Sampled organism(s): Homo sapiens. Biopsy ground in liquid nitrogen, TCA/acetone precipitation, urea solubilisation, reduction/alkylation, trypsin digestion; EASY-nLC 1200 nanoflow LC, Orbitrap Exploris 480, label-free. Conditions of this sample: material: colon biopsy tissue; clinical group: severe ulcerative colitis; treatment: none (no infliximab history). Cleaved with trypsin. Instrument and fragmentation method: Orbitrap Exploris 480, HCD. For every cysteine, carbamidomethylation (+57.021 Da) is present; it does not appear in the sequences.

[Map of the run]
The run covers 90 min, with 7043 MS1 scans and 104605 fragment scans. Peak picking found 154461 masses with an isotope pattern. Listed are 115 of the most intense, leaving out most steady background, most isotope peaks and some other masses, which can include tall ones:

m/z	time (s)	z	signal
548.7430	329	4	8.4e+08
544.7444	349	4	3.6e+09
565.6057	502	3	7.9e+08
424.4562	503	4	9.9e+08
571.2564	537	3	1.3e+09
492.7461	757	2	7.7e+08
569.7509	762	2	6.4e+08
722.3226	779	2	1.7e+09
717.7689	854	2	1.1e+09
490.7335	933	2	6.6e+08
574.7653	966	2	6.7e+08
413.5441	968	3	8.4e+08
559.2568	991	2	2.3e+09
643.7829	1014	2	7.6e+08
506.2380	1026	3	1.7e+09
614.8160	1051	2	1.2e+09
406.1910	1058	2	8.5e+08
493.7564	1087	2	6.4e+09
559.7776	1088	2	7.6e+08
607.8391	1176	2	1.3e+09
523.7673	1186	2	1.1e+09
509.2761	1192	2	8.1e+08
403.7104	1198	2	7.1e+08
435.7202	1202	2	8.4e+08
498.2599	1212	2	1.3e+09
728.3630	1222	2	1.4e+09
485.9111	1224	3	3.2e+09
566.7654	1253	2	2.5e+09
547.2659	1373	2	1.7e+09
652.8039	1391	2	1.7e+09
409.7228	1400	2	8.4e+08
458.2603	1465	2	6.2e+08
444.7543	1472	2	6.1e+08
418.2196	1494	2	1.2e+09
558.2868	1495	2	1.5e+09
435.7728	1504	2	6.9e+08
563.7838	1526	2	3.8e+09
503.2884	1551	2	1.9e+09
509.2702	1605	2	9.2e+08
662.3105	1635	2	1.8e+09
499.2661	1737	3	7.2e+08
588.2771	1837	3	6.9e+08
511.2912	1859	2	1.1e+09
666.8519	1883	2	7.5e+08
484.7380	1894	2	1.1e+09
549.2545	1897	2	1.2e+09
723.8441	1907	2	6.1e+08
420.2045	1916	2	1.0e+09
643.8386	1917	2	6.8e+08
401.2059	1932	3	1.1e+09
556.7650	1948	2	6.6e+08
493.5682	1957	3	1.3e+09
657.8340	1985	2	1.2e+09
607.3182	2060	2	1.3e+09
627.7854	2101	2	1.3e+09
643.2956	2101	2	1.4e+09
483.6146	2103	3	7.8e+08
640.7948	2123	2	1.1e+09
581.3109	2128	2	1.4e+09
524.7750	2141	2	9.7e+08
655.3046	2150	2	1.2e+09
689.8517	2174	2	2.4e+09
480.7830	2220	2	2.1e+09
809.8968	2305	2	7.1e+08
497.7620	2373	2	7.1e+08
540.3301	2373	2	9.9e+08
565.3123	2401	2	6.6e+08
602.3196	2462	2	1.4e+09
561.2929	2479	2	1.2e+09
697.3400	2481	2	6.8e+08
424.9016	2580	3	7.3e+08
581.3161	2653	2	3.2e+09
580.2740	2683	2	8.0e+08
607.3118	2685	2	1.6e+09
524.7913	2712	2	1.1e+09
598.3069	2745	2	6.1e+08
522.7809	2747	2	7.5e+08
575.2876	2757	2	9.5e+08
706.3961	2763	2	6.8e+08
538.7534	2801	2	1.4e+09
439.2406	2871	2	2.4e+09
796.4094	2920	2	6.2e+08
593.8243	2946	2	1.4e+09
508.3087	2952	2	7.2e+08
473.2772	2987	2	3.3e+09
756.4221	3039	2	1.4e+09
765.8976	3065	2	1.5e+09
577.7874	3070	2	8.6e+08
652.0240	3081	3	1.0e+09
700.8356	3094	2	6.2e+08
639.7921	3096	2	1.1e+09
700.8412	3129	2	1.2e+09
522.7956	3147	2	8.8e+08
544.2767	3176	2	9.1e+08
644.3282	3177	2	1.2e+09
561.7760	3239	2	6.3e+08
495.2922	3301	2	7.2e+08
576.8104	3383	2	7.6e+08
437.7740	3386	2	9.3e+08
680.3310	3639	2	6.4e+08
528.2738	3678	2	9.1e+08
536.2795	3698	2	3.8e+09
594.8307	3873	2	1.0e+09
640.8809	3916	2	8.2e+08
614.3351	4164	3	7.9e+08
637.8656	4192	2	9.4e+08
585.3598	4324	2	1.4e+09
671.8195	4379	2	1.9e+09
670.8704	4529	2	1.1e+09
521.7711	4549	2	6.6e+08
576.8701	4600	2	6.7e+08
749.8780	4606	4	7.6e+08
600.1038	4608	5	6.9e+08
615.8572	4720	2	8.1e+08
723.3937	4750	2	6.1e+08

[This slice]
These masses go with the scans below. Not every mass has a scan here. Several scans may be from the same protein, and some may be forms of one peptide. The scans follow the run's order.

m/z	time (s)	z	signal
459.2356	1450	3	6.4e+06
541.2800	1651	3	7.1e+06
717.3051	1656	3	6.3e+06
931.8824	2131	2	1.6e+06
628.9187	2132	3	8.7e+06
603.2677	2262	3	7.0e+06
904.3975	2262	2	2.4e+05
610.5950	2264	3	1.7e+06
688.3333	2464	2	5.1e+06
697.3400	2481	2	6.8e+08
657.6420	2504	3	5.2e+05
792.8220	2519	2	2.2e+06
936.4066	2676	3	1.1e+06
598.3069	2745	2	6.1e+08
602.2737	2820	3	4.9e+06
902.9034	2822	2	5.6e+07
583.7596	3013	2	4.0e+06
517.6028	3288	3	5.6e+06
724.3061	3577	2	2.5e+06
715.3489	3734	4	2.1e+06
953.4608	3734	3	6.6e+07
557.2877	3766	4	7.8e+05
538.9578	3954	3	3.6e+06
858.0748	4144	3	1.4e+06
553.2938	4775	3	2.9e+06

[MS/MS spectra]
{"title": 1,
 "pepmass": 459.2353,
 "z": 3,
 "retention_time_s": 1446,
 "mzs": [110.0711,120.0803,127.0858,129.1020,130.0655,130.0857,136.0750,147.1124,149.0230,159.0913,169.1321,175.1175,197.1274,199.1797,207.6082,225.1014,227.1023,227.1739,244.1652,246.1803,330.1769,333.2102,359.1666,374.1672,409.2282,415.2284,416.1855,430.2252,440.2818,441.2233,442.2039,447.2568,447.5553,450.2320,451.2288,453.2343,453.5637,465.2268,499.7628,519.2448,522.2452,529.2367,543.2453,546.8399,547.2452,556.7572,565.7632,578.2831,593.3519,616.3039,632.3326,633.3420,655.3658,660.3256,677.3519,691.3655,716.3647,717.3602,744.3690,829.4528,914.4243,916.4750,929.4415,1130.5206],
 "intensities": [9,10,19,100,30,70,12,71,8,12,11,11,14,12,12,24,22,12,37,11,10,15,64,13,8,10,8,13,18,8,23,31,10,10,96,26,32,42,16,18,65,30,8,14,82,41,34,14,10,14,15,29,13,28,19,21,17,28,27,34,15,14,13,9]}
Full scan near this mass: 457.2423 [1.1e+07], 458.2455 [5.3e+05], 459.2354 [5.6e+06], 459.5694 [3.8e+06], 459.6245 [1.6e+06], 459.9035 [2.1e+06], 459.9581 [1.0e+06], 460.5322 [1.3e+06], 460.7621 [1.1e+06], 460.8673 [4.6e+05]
ID: RSDTSLT[Dehydrated]WNSVK - highly likely, 90%
Source protein: Lactotransferrin (LTF, P02788)
Ion assignments: 147.11: y1, 246.18: y2, 333.21: y3, 447.26: y4, 633.34: y5, 716.36: y6, 829.45: y7, 415.23: y7^2, 916.48: y8, 359.17: b3, 547.25: b5, 660.33: b6, 929.44: b8, 465.23: b8^2, 522.25: b9^2, 1130.52: b10, 565.76: b10^2, 129.10: y1-H2O, 130.09: y1-NH3, 430.23: y4-NH3, 616.30: y5-NH3, 450.23: y8-NH3^2, 442.20: b4-H2O, 529.24: b5-H2O, 556.76: b10-H2O^2, 632.33: a6, 453.23: parent-H2O^3, 453.56: parent-NH3^3, 169.13: internal LT[Dehydrated]-CO, 197.13: internal LT[Dehydrated], 159.09: immonium W

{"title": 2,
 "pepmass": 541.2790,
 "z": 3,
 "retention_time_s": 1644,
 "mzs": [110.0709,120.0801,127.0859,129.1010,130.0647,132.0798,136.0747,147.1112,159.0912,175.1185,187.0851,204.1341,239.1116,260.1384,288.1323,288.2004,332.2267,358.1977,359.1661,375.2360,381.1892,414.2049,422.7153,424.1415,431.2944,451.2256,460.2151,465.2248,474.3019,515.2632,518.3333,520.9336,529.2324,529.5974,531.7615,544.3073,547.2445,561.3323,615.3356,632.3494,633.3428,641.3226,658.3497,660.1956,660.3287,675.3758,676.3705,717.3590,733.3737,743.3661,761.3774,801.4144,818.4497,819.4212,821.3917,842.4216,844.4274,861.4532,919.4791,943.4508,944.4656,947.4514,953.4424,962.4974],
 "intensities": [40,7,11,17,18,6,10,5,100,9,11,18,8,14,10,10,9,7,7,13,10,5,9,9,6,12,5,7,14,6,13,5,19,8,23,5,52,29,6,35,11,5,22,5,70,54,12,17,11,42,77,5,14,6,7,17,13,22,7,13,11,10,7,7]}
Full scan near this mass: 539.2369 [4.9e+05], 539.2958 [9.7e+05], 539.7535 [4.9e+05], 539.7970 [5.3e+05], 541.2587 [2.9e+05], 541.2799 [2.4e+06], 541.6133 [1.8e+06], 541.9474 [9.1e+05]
Against scan 1, this peptide measures about 246.13 Da heavier. Shared peaks include scan 1's b3, b5, b6 and y1. Moved by the same mass: scan 1's y6 to 962.50 (y8 here).
ID: RSDTSLTWNSVK[Carbamyl]GK - highly likely, 90%
Source protein: Lactotransferrin (LTF, P02788)
Ion assignments: 147.11: y1, 204.13: y2, 375.24: y3, 474.30: y4, 561.33: y5, 675.38: y6, 861.45: y7, 962.50: y8, 733.37: y13^2, 359.17: b3, 460.22: b4, 547.24: b5, 660.33: b6, 761.38: b7, 381.19: b7^2, 947.45: b8, 129.10: y1-H2O, 544.31: y5-NH3, 658.35: y6-NH3, 844.43: y7-NH3, 422.72: y7-NH3^2, 529.23: b5-H2O, 743.37: b7-H2O, 465.22: b8-H2O^2, 260.14: internal TW-CO, 288.13: internal TW, 515.26: internal LTWN, 159.09: immonium W

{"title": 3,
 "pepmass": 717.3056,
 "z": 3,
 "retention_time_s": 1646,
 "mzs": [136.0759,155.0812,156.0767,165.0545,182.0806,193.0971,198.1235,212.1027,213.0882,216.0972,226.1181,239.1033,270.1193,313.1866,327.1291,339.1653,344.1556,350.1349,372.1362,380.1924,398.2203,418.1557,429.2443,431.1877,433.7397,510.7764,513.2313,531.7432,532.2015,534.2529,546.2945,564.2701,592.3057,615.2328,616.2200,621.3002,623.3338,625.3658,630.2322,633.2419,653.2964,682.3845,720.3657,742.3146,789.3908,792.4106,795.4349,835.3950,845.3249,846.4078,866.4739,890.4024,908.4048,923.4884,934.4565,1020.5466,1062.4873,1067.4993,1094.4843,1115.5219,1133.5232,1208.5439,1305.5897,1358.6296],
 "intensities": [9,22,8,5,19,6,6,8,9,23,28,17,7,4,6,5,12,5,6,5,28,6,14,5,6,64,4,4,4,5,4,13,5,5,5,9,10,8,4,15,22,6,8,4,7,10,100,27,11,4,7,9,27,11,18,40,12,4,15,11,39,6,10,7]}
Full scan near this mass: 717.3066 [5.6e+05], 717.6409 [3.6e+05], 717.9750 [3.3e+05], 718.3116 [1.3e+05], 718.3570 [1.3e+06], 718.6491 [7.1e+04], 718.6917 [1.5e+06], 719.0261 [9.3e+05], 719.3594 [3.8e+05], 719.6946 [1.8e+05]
ID: SQQSSDPDPNCVDRPVEGY - almost certain, 99%
Source protein: Lactotransferrin (LTF, P02788)
Ion assignments: 182.08: y1, 239.10: y2, 564.27: y5, 720.37: y6, 835.40: y7, 934.46: y8, 1094.48: y9, 1208.54: y10, 1305.59: y11, 653.30: y11^2, 216.10: b2, 344.16: b3, 431.19: b4, 633.24: b6, 845.32: b8, 350.13: y3-H2O, 327.13: b3-NH3, 615.23: b6-H2O, 616.22: b6-NH3, 418.16: internal QSSD, 136.08: immonium Y

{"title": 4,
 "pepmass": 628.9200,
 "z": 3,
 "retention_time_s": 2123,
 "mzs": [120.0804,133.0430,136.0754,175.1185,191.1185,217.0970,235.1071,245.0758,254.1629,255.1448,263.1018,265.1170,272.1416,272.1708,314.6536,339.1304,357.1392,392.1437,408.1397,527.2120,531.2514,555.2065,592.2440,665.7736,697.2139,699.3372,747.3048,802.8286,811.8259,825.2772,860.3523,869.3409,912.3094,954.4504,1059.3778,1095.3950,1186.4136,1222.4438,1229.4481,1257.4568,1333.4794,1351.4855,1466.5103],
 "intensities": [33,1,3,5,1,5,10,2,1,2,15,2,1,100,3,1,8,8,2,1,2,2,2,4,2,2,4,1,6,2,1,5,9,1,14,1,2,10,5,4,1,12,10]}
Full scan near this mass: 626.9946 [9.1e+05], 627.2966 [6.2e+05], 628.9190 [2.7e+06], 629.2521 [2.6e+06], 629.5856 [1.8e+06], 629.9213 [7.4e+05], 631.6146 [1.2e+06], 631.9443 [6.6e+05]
ID: none found

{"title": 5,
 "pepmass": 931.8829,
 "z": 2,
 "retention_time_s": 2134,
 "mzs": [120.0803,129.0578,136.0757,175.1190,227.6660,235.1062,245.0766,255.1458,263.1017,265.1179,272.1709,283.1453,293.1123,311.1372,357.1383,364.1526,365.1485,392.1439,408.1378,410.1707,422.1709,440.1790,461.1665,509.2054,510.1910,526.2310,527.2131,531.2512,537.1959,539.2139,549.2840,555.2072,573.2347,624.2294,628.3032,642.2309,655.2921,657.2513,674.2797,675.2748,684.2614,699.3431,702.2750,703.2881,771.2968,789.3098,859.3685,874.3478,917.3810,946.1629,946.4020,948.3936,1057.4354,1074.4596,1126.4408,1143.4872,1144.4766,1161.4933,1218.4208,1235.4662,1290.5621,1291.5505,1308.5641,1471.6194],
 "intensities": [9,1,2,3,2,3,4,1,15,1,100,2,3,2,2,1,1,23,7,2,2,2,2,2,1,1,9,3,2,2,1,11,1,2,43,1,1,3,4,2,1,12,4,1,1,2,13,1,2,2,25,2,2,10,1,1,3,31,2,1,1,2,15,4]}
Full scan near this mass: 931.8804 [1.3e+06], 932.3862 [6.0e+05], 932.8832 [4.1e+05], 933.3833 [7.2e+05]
ID: FDEYFSQSCAPGSDPR - almost certain, 99%
Source protein: Lactotransferrin (LTF, P02788)
Ion assignments: 175.12: y1, 272.17: y2, 531.25: y5, 628.30: y6, 699.34: y7, 859.37: y8, 946.40: y9, 1074.46: y10, 1161.49: y11, 1308.56: y12, 1471.62: y13, 263.10: b2, 392.14: b3, 555.21: b4, 702.28: b5, 789.31: b6, 1235.47: b10, 255.15: y2-NH3, 1057.44: y10-NH3, 1143.49: y11-H2O, 537.20: b4-H2O, 684.26: b5-H2O, 771.30: b6-H2O, 235.11: a2, 364.15: a3, 527.21: a4, 674.28: a5, 245.08: internal DE, 265.12: internal EY-CO, 283.15: internal YF-CO, 293.11: internal EY, 311.14: internal YF, 357.14: internal PGSD, 408.14: internal DEY, 422.17: internal EYF-H2O, 440.18: internal EYF, 526.23: internal YFSQ, 120.08: immonium F, 136.08: immonium Y

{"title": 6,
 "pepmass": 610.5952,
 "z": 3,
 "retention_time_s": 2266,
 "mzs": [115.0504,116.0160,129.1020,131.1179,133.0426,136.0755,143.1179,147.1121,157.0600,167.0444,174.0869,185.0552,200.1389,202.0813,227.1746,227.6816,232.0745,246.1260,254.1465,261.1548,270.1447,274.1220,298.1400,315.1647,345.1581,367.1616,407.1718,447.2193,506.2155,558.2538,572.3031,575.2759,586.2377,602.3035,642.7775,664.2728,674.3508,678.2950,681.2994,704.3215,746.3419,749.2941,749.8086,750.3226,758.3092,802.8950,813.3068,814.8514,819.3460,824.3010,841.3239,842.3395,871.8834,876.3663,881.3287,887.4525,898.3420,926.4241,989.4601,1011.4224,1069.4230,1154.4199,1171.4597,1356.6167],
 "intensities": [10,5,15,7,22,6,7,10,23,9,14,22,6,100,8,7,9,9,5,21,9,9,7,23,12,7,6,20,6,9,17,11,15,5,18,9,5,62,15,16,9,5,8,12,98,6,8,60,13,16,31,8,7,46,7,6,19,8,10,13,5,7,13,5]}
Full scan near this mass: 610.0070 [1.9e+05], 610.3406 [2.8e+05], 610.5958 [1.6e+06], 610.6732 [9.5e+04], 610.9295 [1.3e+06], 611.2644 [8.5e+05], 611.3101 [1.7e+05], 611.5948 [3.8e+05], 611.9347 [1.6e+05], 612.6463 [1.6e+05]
ID: SNLCALCIGDEQGENK and a sodium ion in place of a proton (+21.982 Da), position not fixed by the fragments - highly likely, 90%
Source protein: Lactotransferrin (LTF, P02788)
Ion assignments: 147.11: y1, 261.15: y2, 447.22: y4, 575.28: y5, 704.32: y6, 841.32: y7, 898.34: y8, 1011.42: y9, 506.22: y9^2, 1171.46: y10, 586.24: y10^2, 642.78: y11^2, 678.30: y12^2, 758.31: y13^2, 814.85: y14^2, 202.08: b2, 315.16: b3, 819.35: b7, 989.46: b9, 129.10: y1-H2O, 558.25: y5-NH3, 824.30: y7-NH3, 881.33: y8-NH3, 185.06: b2-NH3, 298.14: b3-NH3, 174.09: a2, 232.07: internal CA, 246.13: internal LC-CO, 274.12: internal LC, 345.16: internal LCA, 133.04: immonium C(cam)

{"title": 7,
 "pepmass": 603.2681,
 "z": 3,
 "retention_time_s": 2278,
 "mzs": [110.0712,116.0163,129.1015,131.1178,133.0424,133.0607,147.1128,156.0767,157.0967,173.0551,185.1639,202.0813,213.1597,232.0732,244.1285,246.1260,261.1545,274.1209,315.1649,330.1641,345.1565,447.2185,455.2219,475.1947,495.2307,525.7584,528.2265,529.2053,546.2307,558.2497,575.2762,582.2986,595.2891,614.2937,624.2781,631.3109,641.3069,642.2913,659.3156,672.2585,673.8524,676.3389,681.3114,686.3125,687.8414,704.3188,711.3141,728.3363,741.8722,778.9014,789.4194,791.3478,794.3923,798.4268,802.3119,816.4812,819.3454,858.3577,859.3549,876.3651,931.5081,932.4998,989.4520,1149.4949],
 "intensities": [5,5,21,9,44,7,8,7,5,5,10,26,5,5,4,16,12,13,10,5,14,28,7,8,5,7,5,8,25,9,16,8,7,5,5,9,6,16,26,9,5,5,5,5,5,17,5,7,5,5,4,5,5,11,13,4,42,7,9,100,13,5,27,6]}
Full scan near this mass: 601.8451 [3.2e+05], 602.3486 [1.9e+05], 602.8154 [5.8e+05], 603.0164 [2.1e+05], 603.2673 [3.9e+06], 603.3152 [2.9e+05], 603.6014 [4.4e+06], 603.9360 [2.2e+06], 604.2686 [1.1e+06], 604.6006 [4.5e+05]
Relative to scan 6, this peptide measures about 21.98 Da lighter. The peaks in common include scan 6's b3, b7, b9, y1, y2, y4, y5 and y6. Moved by the same mass, divided by the ion's charge: that scan's y8 to 876.37, y9^2 to 495.23.
ID: SNLCALCIGDEQGENK - almost certain, 99%
Source protein: Lactotransferrin (LTF, P02788)
Ion assignments: 147.11: y1, 261.15: y2, 447.22: y4, 575.28: y5, 704.32: y6, 876.37: y8, 495.23: y9^2, 202.08: b2, 315.16: b3, 475.19: b4, 546.23: b5, 659.32: b6, 819.35: b7, 989.45: b9, 129.10: y1-H2O, 244.13: y2-NH3, 558.25: y5-NH3, 686.31: y6-H2O, 858.36: y8-H2O, 528.23: b5-H2O, 529.21: b5-NH3, 641.31: b6-H2O, 642.29: b6-NH3, 802.31: b7-NH3, 791.35: a7, 173.06: internal GD, 232.07: internal CA, 246.13: internal LC-CO, 274.12: internal LC, 345.16: internal LCA, 133.04: immonium C(cam)

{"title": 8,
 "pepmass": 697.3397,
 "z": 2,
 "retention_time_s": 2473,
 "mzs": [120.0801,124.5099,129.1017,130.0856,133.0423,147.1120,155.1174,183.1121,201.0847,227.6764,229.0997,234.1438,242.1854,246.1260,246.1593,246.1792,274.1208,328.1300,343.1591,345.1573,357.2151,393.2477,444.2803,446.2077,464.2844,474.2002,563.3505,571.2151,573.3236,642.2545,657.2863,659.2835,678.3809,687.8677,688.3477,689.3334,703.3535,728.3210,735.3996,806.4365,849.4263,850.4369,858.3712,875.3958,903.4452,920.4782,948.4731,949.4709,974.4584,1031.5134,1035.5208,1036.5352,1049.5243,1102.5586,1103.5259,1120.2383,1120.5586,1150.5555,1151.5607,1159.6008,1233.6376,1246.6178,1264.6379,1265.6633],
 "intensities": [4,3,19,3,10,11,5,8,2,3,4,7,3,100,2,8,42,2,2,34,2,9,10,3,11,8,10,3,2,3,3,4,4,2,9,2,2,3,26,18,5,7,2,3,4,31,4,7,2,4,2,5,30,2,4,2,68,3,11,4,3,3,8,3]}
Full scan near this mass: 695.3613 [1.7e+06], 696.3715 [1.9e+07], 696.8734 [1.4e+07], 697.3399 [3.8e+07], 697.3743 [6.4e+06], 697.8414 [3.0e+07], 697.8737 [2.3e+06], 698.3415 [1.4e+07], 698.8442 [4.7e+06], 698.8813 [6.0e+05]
ID: CLAENAGDVAFVK - almost certain, 99%
Source protein: Lactotransferrin (LTF, P02788)
Ion assignments: 147.11: y1, 246.18: y2, 393.25: y3, 464.28: y4, 563.35: y5, 678.38: y6, 735.40: y7, 806.44: y8, 920.48: y9, 1049.52: y10, 1120.56: y11, 1233.64: y12, 274.12: b2, 345.16: b3, 474.20: b4, 659.28: b6, 129.10: y1-H2O, 130.09: y1-NH3, 903.45: y9-NH3, 1031.51: y10-H2O, 1103.53: y11-NH3, 571.22: b5-NH3, 642.25: b6-NH3, 133.04: a1, 246.13: a2, 446.21: a4, 201.08: internal AE, 343.16: internal AGDV, 120.08: immonium F

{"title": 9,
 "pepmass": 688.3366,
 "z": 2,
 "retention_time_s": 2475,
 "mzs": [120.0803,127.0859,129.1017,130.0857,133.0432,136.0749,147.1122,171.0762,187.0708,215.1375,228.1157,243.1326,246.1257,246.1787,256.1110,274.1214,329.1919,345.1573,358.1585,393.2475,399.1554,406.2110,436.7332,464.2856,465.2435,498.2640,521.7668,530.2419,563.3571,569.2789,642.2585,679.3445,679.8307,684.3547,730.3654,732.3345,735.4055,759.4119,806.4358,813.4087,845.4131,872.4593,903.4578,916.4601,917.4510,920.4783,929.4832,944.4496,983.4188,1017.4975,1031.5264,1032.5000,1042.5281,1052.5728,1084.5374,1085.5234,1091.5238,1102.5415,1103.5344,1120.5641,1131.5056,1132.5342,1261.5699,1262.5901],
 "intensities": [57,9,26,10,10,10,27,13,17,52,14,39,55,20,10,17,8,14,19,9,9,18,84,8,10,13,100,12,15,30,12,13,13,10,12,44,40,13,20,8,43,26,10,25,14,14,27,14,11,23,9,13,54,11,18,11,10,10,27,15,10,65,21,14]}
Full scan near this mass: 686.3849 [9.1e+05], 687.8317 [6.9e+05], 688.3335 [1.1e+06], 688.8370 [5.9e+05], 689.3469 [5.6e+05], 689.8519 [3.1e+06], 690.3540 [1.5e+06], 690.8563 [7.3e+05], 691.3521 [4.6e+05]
Against scan 8, this peptide measures about 18.01 Da lighter. The peaks in common include scan 8's y1, y2, y3, y4, y5, y7, y8 and y9. Moved by the same mass: scan 8's y10 to 1031.53, y11 to 1102.54.
ID: CLAE[Dehydrated]NAGDVAFVK - highly likely, 90%
Source protein: Lactotransferrin (LTF, P02788)
Ion assignments: 147.11: y1, 246.18: y2, 393.25: y3, 464.29: y4, 563.36: y5, 735.41: y7, 806.44: y8, 920.48: y9, 1031.53: y10, 1102.54: y11, 274.12: b2, 345.16: b3, 983.42: b10, 129.10: y1-H2O, 130.09: y1-NH3, 903.46: y9-NH3, 1084.54: y11-H2O, 1085.52: y11-NH3, 256.11: b2-H2O, 133.04: a1, 246.13: a2, 679.83: parent-NH3^2, 120.08: immonium F

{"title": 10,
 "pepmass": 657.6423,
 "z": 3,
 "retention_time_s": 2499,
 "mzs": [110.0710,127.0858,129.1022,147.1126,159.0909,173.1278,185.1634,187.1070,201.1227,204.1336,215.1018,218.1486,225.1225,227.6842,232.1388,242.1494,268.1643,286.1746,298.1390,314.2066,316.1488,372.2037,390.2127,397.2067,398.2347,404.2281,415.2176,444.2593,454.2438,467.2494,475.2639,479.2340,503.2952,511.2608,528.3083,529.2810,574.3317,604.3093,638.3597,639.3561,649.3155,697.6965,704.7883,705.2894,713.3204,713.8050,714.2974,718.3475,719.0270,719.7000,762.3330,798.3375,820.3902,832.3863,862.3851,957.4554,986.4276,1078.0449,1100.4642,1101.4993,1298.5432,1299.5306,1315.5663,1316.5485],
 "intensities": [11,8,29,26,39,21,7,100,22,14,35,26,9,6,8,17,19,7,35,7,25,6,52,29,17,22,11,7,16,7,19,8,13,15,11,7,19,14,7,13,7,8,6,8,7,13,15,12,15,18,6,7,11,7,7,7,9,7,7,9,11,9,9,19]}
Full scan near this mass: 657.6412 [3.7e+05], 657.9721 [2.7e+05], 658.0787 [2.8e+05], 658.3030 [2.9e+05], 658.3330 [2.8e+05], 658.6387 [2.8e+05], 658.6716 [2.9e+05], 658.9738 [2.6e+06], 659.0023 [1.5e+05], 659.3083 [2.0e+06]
ID: DVTVLQNTD[Dehydrated]GNNNEAWAK - more likely than not, 65%; or DVTVLQNT[Dehydrated]DGNNNEAWAK - less likely, 25%
Source protein: Lactotransferrin (LTF, P02788)
Ion assignments for the leading candidate: 147.11: y1, 218.15: y2, 404.23: y3, 475.26: y4, 604.31: y5, 718.35: y6, 832.39: y7, 1100.46: y10, 1315.57: y12, 215.10: b2, 316.15: b3, 415.22: b4, 528.31: b5, 129.10: y1-H2O, 201.12: y2-NH3, 986.43: y9-NH3, 1298.54: y12-NH3, 713.81: y13-NH3^2, 298.14: b3-H2O, 397.21: b4-H2O, 187.11: a2, 242.15: internal LQ, 314.21: internal TVL, 159.09: immonium W

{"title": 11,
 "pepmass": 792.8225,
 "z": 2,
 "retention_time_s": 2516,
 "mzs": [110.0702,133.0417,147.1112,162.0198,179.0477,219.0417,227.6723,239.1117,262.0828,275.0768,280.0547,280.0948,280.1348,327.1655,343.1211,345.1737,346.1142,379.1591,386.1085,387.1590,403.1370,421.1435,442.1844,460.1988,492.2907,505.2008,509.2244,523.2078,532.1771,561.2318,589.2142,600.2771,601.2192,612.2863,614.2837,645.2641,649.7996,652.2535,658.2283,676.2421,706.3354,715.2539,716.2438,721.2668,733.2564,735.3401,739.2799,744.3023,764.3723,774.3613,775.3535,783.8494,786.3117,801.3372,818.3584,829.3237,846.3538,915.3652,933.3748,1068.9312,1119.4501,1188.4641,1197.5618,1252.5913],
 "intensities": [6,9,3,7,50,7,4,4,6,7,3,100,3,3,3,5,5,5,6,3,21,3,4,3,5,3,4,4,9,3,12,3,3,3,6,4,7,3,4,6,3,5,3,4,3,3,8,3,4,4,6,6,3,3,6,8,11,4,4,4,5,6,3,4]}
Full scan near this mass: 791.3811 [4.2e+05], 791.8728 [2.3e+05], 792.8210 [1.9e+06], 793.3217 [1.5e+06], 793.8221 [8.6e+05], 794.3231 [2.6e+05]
ID: CNQWSGLSEGSVTC - almost certain, 99%
Source protein: Lactotransferrin (LTF, P02788)
Ion assignments: 179.05: y1, 280.09: y2, 379.16: y3, 523.21: y5, 652.25: y6, 739.28: y7, 275.08: b2, 403.14: b3, 589.21: b4, 676.24: b5, 733.26: b6, 846.35: b7, 933.37: b8, 1119.45: b10, 262.08: y2-H2O, 505.20: y5-H2O, 721.27: y7-H2O, 386.11: b3-NH3, 658.23: b5-H2O, 715.25: b6-H2O, 716.24: b6-NH3, 829.32: b7-NH3, 915.37: b8-H2O, 1188.46: b11-H2O, 133.04: a1, 345.17: internal SGLS

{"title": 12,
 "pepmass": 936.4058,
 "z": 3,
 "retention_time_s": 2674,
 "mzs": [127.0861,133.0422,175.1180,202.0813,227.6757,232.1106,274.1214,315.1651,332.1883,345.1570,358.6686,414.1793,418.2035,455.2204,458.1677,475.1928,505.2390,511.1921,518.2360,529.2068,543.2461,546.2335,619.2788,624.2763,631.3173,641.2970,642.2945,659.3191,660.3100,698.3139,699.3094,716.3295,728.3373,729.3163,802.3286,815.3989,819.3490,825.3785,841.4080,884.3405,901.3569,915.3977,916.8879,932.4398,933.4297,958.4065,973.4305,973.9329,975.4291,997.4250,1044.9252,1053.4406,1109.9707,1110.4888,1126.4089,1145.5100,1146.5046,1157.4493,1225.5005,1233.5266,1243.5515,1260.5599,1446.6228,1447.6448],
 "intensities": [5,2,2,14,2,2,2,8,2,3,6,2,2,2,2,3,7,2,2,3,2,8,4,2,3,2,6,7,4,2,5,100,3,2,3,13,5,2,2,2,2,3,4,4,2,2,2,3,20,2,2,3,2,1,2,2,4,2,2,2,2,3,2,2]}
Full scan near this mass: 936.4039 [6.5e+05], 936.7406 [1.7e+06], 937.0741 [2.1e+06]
Against scan 7, the neutral mass is about 999.41 Da heavier. Recurring here: scan 7's b2, b3, b4, b5, b6 and b7. Shifted by that mass: that scan's y2 to 1260.56 (y10 here), y4 to 1446.62 (y12 here).
ID: SNLCALCIGDEQGENK[Carbamyl]CVPNSNER - highly likely, 90%
Source protein: Lactotransferrin (LTF, P02788)
Ion assignments: 175.12: y1, 418.20: y3, 505.24: y4, 619.28: y5, 716.33: y6, 358.67: y6^2, 815.40: y7, 975.43: y8, 1260.56: y10, 1446.62: y12, 202.08: b2, 315.17: b3, 475.19: b4, 546.23: b5, 659.32: b6, 819.35: b7, 932.44: b8, 1233.53: b11, 916.89: b16^2, 698.31: y6-H2O, 699.31: y6-NH3, 958.41: y8-NH3, 1243.55: y10-NH3, 901.36: y15-NH3^2, 458.17: b4-NH3, 529.21: b5-NH3, 641.30: b6-H2O, 642.29: b6-NH3, 802.33: b7-NH3, 915.40: b8-NH3, 518.24: a5, 631.32: a6, 274.12: internal LC, 345.16: internal LCA, 133.04: immonium C(cam)

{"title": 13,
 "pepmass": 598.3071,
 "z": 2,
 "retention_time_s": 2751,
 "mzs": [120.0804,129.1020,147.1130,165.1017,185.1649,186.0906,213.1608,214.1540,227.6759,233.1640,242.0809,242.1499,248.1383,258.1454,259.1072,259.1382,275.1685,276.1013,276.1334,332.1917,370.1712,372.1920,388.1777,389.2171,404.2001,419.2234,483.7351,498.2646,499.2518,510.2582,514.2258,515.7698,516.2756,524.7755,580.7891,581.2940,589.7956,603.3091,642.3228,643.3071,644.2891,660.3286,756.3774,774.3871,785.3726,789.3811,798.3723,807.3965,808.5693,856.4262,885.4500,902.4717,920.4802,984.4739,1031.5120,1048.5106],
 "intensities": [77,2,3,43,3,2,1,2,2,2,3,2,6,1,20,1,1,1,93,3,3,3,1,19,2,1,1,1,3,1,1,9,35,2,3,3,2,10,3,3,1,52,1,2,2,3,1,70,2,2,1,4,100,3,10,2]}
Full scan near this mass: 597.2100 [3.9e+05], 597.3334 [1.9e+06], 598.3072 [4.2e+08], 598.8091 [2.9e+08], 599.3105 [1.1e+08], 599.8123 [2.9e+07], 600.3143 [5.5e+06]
ID: FQLFGSPSGQK - almost certain, 99%
Source protein: Lactotransferrin (LTF, P02788)
Ion assignments: 147.11: y1, 275.17: y2, 332.19: y3, 419.22: y4, 516.28: y5, 603.31: y6, 660.33: y7, 807.40: y8, 404.20: y8^2, 920.48: y9, 524.78: y10^2, 276.13: b2, 389.22: b3, 129.10: y1-H2O, 258.15: y2-NH3, 498.26: y5-H2O, 499.25: y5-NH3, 642.32: y7-H2O, 643.31: y7-NH3, 789.38: y8-H2O, 902.47: y9-H2O, 515.77: y10-H2O^2, 259.11: b2-NH3, 372.19: b3-NH3, 248.14: a2, 589.80: parent-NH3^2, 214.15: internal QL-CO, 242.15: internal QL, 370.17: internal PSGQ, 120.08: immonium F

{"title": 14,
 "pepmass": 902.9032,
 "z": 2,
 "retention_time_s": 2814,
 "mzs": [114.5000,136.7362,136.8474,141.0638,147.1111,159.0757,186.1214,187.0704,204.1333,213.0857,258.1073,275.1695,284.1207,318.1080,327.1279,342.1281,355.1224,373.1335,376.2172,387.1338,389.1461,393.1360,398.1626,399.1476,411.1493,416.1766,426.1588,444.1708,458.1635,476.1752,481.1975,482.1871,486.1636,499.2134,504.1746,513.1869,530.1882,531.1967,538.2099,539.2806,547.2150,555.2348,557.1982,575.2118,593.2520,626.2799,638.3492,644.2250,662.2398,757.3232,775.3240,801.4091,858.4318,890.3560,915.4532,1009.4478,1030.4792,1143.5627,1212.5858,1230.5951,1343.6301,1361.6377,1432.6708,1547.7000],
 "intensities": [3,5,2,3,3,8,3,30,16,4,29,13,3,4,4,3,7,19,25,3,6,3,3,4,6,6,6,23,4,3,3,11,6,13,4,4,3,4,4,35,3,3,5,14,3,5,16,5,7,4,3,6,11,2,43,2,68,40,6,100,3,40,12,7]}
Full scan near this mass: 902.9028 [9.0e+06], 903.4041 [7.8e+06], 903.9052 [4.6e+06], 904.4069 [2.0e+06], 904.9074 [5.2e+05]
ID: GEADAMSLDGGYVYTAGK - almost certain, 99%
Source protein: Lactotransferrin (LTF, P02788)
Ion assignments: 147.11: y1, 204.13: y2, 275.17: y3, 376.22: y4, 539.28: y5, 638.35: y6, 801.41: y7, 858.43: y8, 915.45: y9, 1030.48: y10, 1143.56: y11, 1230.60: y12, 1361.64: y13, 1432.67: y14, 1547.70: y15, 187.07: b2, 258.11: b3, 373.13: b4, 444.17: b5, 575.21: b6, 662.24: b7, 775.32: b8, 890.36: b9, 186.12: y2-H2O, 1212.59: y12-H2O, 1343.63: y13-H2O, 355.12: b4-H2O, 426.16: b5-H2O, 557.20: b6-H2O, 644.23: b7-H2O, 159.08: a2, 416.18: a5, 547.22: a6, 318.11: internal DAM, 389.15: internal ADAM, 393.14: internal DGGY

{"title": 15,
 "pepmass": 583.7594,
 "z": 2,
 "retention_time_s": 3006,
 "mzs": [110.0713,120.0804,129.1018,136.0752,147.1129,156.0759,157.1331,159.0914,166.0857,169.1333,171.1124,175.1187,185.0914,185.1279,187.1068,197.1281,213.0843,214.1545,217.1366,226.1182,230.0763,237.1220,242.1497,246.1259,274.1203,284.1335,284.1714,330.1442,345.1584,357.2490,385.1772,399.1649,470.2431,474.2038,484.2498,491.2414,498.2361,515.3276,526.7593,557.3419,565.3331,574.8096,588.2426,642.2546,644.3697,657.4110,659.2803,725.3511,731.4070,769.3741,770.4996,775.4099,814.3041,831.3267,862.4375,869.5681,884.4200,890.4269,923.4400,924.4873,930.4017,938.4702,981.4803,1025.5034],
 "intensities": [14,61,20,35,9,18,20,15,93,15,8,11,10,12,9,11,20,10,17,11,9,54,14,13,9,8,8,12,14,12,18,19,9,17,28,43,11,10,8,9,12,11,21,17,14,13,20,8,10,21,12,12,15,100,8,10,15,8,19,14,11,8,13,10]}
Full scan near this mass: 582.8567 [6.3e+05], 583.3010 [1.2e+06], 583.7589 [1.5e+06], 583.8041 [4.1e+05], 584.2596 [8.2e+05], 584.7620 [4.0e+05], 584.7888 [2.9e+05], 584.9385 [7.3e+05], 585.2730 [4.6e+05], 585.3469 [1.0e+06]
Against scan 8, the neutral mass is about 227.16 Da lighter. Shared peaks include scan 8's b2, b3, b4 and b6. Moved by the same mass: that scan's y3 to 166.09 (y1 here), y4 to 237.12 (y2 here).
ID: CLAENAGDVAF - almost certain, 99%
Source protein: Lactotransferrin (LTF, P02788)
Ion assignments: 166.09: y1, 237.12: y2, 274.12: b2, 345.16: b3, 474.20: b4, 588.24: b5, 659.28: b6, 831.33: b8, 930.40: b9, 642.25: b6-NH3, 814.30: b8-NH3, 246.13: a2, 120.08: immonium F

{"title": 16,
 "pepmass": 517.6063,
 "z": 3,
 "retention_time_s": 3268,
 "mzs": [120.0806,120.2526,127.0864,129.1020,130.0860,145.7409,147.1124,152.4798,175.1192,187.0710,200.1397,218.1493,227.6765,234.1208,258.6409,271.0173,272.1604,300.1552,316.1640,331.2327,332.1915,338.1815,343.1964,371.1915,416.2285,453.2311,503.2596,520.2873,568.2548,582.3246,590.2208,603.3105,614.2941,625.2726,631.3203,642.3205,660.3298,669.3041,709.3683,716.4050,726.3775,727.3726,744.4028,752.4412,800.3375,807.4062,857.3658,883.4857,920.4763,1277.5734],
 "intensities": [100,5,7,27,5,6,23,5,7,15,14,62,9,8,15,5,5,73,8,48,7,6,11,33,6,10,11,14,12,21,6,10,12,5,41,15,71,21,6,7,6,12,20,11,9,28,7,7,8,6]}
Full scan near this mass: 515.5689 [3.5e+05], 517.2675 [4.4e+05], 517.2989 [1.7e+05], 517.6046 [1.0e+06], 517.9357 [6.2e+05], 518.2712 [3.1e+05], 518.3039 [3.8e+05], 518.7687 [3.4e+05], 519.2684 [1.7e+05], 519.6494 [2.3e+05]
Relative to scan 13, the neutral mass is about 355.20 Da heavier. The peaks in common include that scan's y1, y3, y6, y7, y8 and y9. Moved by the same mass: scan 13's b2 to 631.32 (b5 here), b3 to 744.40 (b6 here).
ID: [Carbamyl]-SPKFQLFGSPSGQK - more likely than not, 65%; or SPK[Carbamyl]FQLFGSPSGQK - less likely, 20%
Source protein: Lactotransferrin (LTF, P02788)
Ion assignments for the leading candidate: 147.11: y1, 332.19: y3, 258.64: y5^2, 603.31: y6, 660.33: y7, 807.41: y8, 920.48: y9, 503.26: b4, 631.32: b5, 316.16: b5^2, 744.40: b6, 129.10: y1-H2O, 130.09: y1-NH3, 642.32: y7-H2O, 338.18: b3-H2O, 614.29: b5-NH3, 727.37: b6-NH3, 716.41: a6, 120.08: immonium F

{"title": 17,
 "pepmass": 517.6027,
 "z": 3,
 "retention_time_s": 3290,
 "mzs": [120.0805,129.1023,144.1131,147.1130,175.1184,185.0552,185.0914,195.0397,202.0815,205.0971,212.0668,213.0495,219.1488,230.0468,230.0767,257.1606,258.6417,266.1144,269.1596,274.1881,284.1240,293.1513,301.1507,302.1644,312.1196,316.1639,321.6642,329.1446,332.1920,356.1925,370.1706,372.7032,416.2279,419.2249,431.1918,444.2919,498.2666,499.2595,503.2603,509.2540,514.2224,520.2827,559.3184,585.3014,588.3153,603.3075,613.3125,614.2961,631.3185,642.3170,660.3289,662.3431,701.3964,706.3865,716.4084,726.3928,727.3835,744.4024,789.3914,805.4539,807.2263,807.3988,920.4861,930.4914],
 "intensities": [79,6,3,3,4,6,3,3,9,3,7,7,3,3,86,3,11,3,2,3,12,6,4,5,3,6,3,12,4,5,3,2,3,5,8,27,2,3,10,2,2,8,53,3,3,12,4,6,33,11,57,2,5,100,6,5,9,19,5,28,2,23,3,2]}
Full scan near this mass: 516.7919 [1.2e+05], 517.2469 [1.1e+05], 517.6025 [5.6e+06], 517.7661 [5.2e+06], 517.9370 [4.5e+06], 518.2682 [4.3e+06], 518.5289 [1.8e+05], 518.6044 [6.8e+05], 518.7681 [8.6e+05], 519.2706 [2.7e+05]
Against scan 13, the neutral mass is about 355.19 Da heavier. Shared peaks include scan 13's y1, y3, y4, y6, y7, y8 and y9. Moved by the same mass: scan 13's b2 to 631.32 (b5 here), b3 to 744.40 (b6 here).
ID: SPK[Carbamyl]FQLFGSPSGQK - more likely than not, 75%; or [Carbamyl]-SPKFQLFGSPSGQK - less likely, 10%
Source protein: Lactotransferrin (LTF, P02788)
Ion assignments for the leading candidate: 147.11: y1, 332.19: y3, 419.22: y4, 258.64: y5^2, 603.31: y6, 660.33: y7, 807.40: y8, 920.49: y9, 185.09: b2, 356.19: b3, 503.26: b4, 631.32: b5, 316.16: b5^2, 744.40: b6, 372.70: b6^2, 129.10: y1-H2O, 257.16: y2-H2O, 498.27: y5-H2O, 585.30: y6-H2O, 293.15: y6-H2O^2, 642.32: y7-H2O, 321.66: y7-H2O^2, 789.39: y8-H2O, 613.31: b5-H2O, 614.30: b5-NH3, 726.39: b6-H2O, 727.38: b6-NH3, 716.41: a6, 205.10: internal FG, 269.16: internal PK[Carbamyl], 329.14: internal GSPS, 370.17: internal PSGQ, 416.23: internal PK[Carbamyl]F, 120.08: immonium F

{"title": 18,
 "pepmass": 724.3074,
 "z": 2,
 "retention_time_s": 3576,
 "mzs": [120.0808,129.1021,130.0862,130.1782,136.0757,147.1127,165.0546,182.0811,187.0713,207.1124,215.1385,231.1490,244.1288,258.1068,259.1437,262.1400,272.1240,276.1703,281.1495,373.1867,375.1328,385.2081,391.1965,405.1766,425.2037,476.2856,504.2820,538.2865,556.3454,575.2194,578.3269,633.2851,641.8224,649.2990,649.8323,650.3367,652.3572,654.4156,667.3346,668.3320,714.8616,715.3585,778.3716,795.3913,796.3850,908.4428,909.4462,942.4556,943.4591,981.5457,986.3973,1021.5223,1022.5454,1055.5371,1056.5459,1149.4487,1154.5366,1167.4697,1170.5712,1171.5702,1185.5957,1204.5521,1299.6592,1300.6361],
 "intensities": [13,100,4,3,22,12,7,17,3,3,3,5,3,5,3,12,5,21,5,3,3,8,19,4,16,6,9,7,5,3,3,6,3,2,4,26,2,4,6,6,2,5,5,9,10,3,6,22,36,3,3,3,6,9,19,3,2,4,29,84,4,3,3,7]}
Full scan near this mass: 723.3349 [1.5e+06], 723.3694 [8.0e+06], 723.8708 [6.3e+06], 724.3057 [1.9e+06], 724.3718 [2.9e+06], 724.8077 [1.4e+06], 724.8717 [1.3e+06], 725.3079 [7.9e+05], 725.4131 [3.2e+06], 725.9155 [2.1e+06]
Compared with scan 14, this peptide measures about 357.19 Da lighter. Shared peaks include scan 14's b2, b3 and b6. Moved by the same mass: that scan's y6 to 281.15 (y2 here).
ID: GEADAMSLDGGYVY - more likely than not, 70%
Source protein: Lactotransferrin (LTF, P02788), if the peptide is right
Ion assignments: 182.08: y1, 281.15: y2, 187.07: b2, 258.11: b3, 575.22: b6, 1167.47: b12, 986.40: b11-H2O, 1149.45: b12-H2O, 136.08: immonium Y

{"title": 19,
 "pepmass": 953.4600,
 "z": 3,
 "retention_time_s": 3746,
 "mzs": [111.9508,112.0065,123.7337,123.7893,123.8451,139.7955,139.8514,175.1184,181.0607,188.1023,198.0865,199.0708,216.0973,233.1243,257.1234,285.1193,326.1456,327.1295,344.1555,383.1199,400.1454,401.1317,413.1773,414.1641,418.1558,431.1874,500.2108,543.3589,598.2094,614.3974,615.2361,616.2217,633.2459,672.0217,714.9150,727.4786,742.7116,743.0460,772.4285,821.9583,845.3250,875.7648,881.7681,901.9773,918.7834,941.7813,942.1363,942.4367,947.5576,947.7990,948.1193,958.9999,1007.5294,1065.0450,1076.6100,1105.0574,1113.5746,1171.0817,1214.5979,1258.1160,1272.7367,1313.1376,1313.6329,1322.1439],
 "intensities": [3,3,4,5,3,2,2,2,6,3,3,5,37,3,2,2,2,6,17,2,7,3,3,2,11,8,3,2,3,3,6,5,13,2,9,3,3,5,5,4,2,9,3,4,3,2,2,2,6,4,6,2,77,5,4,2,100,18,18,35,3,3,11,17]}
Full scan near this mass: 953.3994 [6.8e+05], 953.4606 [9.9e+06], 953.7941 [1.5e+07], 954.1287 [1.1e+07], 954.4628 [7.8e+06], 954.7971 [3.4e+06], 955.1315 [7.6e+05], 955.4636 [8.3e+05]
Compared with scan 3, the neutral mass is about 708.46 Da heavier. Shared peaks include that scan's b2, b3, b4, b6 and b8. Moved by the same mass, divided by the ion's charge: scan 3's y2 to 947.56 (y9 here), y5 to 1272.74 (y12 here), y11^2 to 1007.53 (y18^2 here).
ID: SQQSSDPDPNCVDRPVEGYLAVAVVR - almost certain, 99%
Source protein: Lactotransferrin (LTF, P02788)
Ion assignments: 175.12: y1, 543.36: y5, 614.40: y6, 727.48: y7, 947.56: y9, 1076.61: y10, 1272.74: y12, 714.92: y13^2, 772.43: y14^2, 821.96: y15^2, 901.98: y16^2, 959.00: y17^2, 1007.53: y18^2, 1065.05: y19^2, 1113.57: y20^2, 1171.08: y21^2, 1214.60: y22^2, 1258.12: y23^2, 1322.14: y24^2, 881.77: y24^3, 216.10: b2, 344.16: b3, 431.19: b4, 633.25: b6, 845.33: b8, 1105.06: y20-NH3^2, 1313.14: y24-H2O^2, 1313.63: y24-NH3^2, 198.09: b2-H2O, 199.07: b2-NH3, 326.15: b3-H2O, 327.13: b3-NH3, 413.18: b4-H2O, 414.16: b4-NH3, 500.21: b5-H2O, 615.24: b6-H2O, 616.22: b6-NH3, 188.10: a2, 257.12: internal QQ, 418.16: internal QSSD

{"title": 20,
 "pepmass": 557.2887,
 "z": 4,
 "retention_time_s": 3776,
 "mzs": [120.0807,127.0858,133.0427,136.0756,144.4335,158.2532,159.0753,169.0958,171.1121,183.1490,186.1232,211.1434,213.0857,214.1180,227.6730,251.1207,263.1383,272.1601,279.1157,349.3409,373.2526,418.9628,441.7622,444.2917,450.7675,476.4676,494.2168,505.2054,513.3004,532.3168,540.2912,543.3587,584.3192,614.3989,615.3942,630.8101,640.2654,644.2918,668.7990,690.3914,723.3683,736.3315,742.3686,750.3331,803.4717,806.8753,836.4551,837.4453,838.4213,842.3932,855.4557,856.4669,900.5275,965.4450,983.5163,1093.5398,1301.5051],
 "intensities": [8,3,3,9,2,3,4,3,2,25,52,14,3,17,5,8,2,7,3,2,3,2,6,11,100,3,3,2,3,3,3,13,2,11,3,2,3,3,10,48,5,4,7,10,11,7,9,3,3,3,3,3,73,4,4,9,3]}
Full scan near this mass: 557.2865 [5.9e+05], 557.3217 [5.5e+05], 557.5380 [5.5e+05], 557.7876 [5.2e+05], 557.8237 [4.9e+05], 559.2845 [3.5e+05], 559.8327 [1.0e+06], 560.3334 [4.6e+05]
Against scan 19, the neutral mass is about 632.23 Da lighter. Shared peaks include scan 19's y5 and y6. Moved by the same mass: scan 19's b8 to 213.09 (b2 here).
ID: PDPNCVDRPVEGYLAVAVVR - highly likely, 90%
Source protein: Lactotransferrin (LTF, P02788)
Ion assignments: 373.25: y3, 444.29: y4, 543.36: y5, 614.40: y6, 213.09: b2, 668.80: b12^2, 750.33: b13^2, 806.88: b14^2, 842.39: b15^2, 133.04: immonium C(cam), 136.08: immonium Y

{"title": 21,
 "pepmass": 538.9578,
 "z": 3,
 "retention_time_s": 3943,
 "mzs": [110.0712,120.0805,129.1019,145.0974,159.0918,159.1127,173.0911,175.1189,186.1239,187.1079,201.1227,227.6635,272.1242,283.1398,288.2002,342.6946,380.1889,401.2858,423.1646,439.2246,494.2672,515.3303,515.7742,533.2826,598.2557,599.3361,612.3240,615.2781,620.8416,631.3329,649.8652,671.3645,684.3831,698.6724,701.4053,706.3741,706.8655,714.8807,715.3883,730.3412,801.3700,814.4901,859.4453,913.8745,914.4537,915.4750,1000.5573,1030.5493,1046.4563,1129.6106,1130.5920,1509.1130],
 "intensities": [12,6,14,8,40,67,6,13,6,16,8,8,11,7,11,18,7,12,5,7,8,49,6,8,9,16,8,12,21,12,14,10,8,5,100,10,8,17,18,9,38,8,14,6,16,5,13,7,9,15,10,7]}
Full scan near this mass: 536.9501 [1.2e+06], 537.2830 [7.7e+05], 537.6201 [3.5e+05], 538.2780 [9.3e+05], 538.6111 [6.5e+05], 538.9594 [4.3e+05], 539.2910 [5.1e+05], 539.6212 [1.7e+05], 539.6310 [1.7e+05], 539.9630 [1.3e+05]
ID: SVNGKEDAIWNLLR - almost certain, 99%
Source protein: Lactotransferrin (LTF, P02788)
Ion assignments: 175.12: y1, 288.20: y2, 401.29: y3, 515.33: y4, 701.41: y5, 814.49: y6, 1000.56: y8, 1129.61: y9, 714.88: y12^2, 187.11: b2, 730.34: b7, 801.37: b8, 914.45: b9, 684.38: y5-NH3, 342.69: y5-NH3^2, 620.84: y10-NH3^2, 706.37: y12-NH3^2, 283.14: b3-H2O, 159.11: a2, 533.28: parent-NH3^3, 186.12: internal GK, 159.09: immonium W, 715.39: y12^2 isotope

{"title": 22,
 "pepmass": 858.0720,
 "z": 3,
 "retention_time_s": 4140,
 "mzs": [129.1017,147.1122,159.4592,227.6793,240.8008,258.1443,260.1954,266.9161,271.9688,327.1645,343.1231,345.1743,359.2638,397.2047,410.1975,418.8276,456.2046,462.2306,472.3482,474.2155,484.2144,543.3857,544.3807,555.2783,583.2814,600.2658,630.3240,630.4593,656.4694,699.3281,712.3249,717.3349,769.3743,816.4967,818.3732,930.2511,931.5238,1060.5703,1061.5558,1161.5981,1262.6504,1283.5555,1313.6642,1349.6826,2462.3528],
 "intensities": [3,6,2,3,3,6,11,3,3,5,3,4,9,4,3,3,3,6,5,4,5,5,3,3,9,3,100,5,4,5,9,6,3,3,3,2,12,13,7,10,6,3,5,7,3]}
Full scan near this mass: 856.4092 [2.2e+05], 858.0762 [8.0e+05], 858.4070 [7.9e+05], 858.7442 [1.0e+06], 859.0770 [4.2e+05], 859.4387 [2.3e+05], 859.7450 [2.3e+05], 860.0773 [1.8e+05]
ID: SGLSEGSVTCSSASTTEDCIALVLK - almost certain, 99%
Source protein: Lactotransferrin (LTF, P02788)
Ion assignments: 147.11: y1, 260.20: y2, 359.26: y3, 472.35: y4, 543.39: y5, 656.47: y6, 816.50: y7, 931.52: y8, 1060.57: y9, 1161.60: y10, 1262.65: y11, 1349.68: y12, 258.14: b3, 345.17: b4, 474.22: b5, 717.33: b8, 818.37: b9, 129.10: y1-H2O, 327.16: b4-H2O, 456.20: b5-H2O, 600.27: b7-H2O, 699.33: b8-H2O

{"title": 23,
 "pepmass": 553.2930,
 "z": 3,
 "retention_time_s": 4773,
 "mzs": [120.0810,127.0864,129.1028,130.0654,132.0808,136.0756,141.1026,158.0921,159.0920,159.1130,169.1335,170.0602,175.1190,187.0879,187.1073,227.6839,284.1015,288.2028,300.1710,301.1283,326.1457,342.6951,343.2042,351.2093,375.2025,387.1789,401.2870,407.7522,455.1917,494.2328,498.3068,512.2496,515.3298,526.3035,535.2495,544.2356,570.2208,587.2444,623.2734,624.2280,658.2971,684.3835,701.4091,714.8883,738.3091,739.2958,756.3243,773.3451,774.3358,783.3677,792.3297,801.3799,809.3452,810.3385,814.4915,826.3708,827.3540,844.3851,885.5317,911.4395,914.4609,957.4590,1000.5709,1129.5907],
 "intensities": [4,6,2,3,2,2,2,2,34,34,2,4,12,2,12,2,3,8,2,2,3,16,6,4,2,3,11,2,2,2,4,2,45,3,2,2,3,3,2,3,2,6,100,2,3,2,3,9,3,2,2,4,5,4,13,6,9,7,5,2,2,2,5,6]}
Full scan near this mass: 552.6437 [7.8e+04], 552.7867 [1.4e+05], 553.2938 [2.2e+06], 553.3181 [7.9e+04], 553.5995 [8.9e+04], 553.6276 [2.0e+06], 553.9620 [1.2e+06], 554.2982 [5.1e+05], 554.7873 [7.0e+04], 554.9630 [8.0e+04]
Against scan 21, the neutral mass is about 43.01 Da heavier. The peaks in common include scan 21's y1, y2, y3, y4, y5, y6, y8 and y9. Shifted by that mass: that scan's b7 to 773.35, b8 to 844.39, b9 to 957.46.
ID: SVNGK[Carbamyl]EDAIWNLLR - more likely than not, 75%; or [Carbamyl]-SVNGKEDAIWNLLR - less likely, 10%
Source protein: Lactotransferrin (LTF, P02788)
Ion assignments for the leading candidate: 175.12: y1, 288.20: y2, 401.29: y3, 515.33: y4, 701.41: y5, 351.21: y5^2, 814.49: y6, 407.75: y6^2, 885.53: y7, 1000.57: y8, 1129.59: y9, 187.11: b2, 773.35: b7, 387.18: b7^2, 844.39: b8, 957.46: b9, 158.09: y1-NH3, 498.31: y4-NH3, 684.38: y5-NH3, 342.70: y5-NH3^2, 512.25: b5-NH3, 756.32: b7-NH3, 826.37: b8-H2O, 827.35: b8-NH3, 159.11: a2, 300.17: internal IW, 301.13: internal WN, 159.09: immonium W

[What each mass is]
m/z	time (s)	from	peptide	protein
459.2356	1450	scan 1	RSDTSLT[Dehydrated]WNSVK	LTF
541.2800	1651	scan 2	RSDTSLTWNSVK[Carbamyl]GK	LTF
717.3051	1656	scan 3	SQQSSDPDPNCVDRPVEGY	LTF
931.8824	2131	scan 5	FDEYFSQSCAPGSDPR	LTF
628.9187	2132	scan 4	unknown	-
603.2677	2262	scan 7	SNLCALCIGDEQGENK	LTF
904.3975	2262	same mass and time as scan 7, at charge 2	SNLCALCIGDEQGENK	LTF
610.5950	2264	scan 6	SNLCALCIGDEQGENK + a sodium ion in place of a proton (+21.982 Da) (site open)	LTF
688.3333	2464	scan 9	CLAE[Dehydrated]NAGDVAFVK	LTF
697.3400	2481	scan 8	CLAENAGDVAFVK	LTF
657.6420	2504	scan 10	DVTVLQNTD[Dehydrated]GNNNEAWAK (site uncertain)	LTF
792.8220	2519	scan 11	CNQWSGLSEGSVTC	LTF
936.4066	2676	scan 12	SNLCALCIGDEQGENK[Carbamyl]CVPNSNER	LTF
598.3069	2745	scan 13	FQLFGSPSGQK	LTF
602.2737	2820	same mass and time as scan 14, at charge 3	GEADAMSLDGGYVYTAGK	LTF
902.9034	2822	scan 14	GEADAMSLDGGYVYTAGK	LTF
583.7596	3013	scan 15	CLAENAGDVAF	LTF
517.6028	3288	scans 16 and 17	SPK[Carbamyl]FQLFGSPSGQK (site uncertain)	LTF
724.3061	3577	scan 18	GEADAMSLDGGYVY (uncertain)	LTF, if the peptide is right
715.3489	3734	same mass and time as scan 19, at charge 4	SQQSSDPDPNCVDRPVEGYLAVAVVR	LTF
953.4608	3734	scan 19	SQQSSDPDPNCVDRPVEGYLAVAVVR	LTF
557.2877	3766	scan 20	PDPNCVDRPVEGYLAVAVVR	LTF
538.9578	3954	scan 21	SVNGKEDAIWNLLR	LTF
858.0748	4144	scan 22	SGLSEGSVTCSSASTTEDCIALVLK	LTF
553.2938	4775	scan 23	SVNGK[Carbamyl]EDAIWNLLR (site uncertain)	LTF

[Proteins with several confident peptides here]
- Scans 1, 2, 3, 5, 6, 7, 8, 9, 10, 11, 12, 13, 14, 15, 16, 17, 19, 20, 21, 22 and 23: 17 peptides of Lactotransferrin (LTF, P02788). These scans cover residues 278-291, 302-315, 377-423, 436-475, 504-543 and 553-583 of its 710 residues. Scan 18 may belong here too.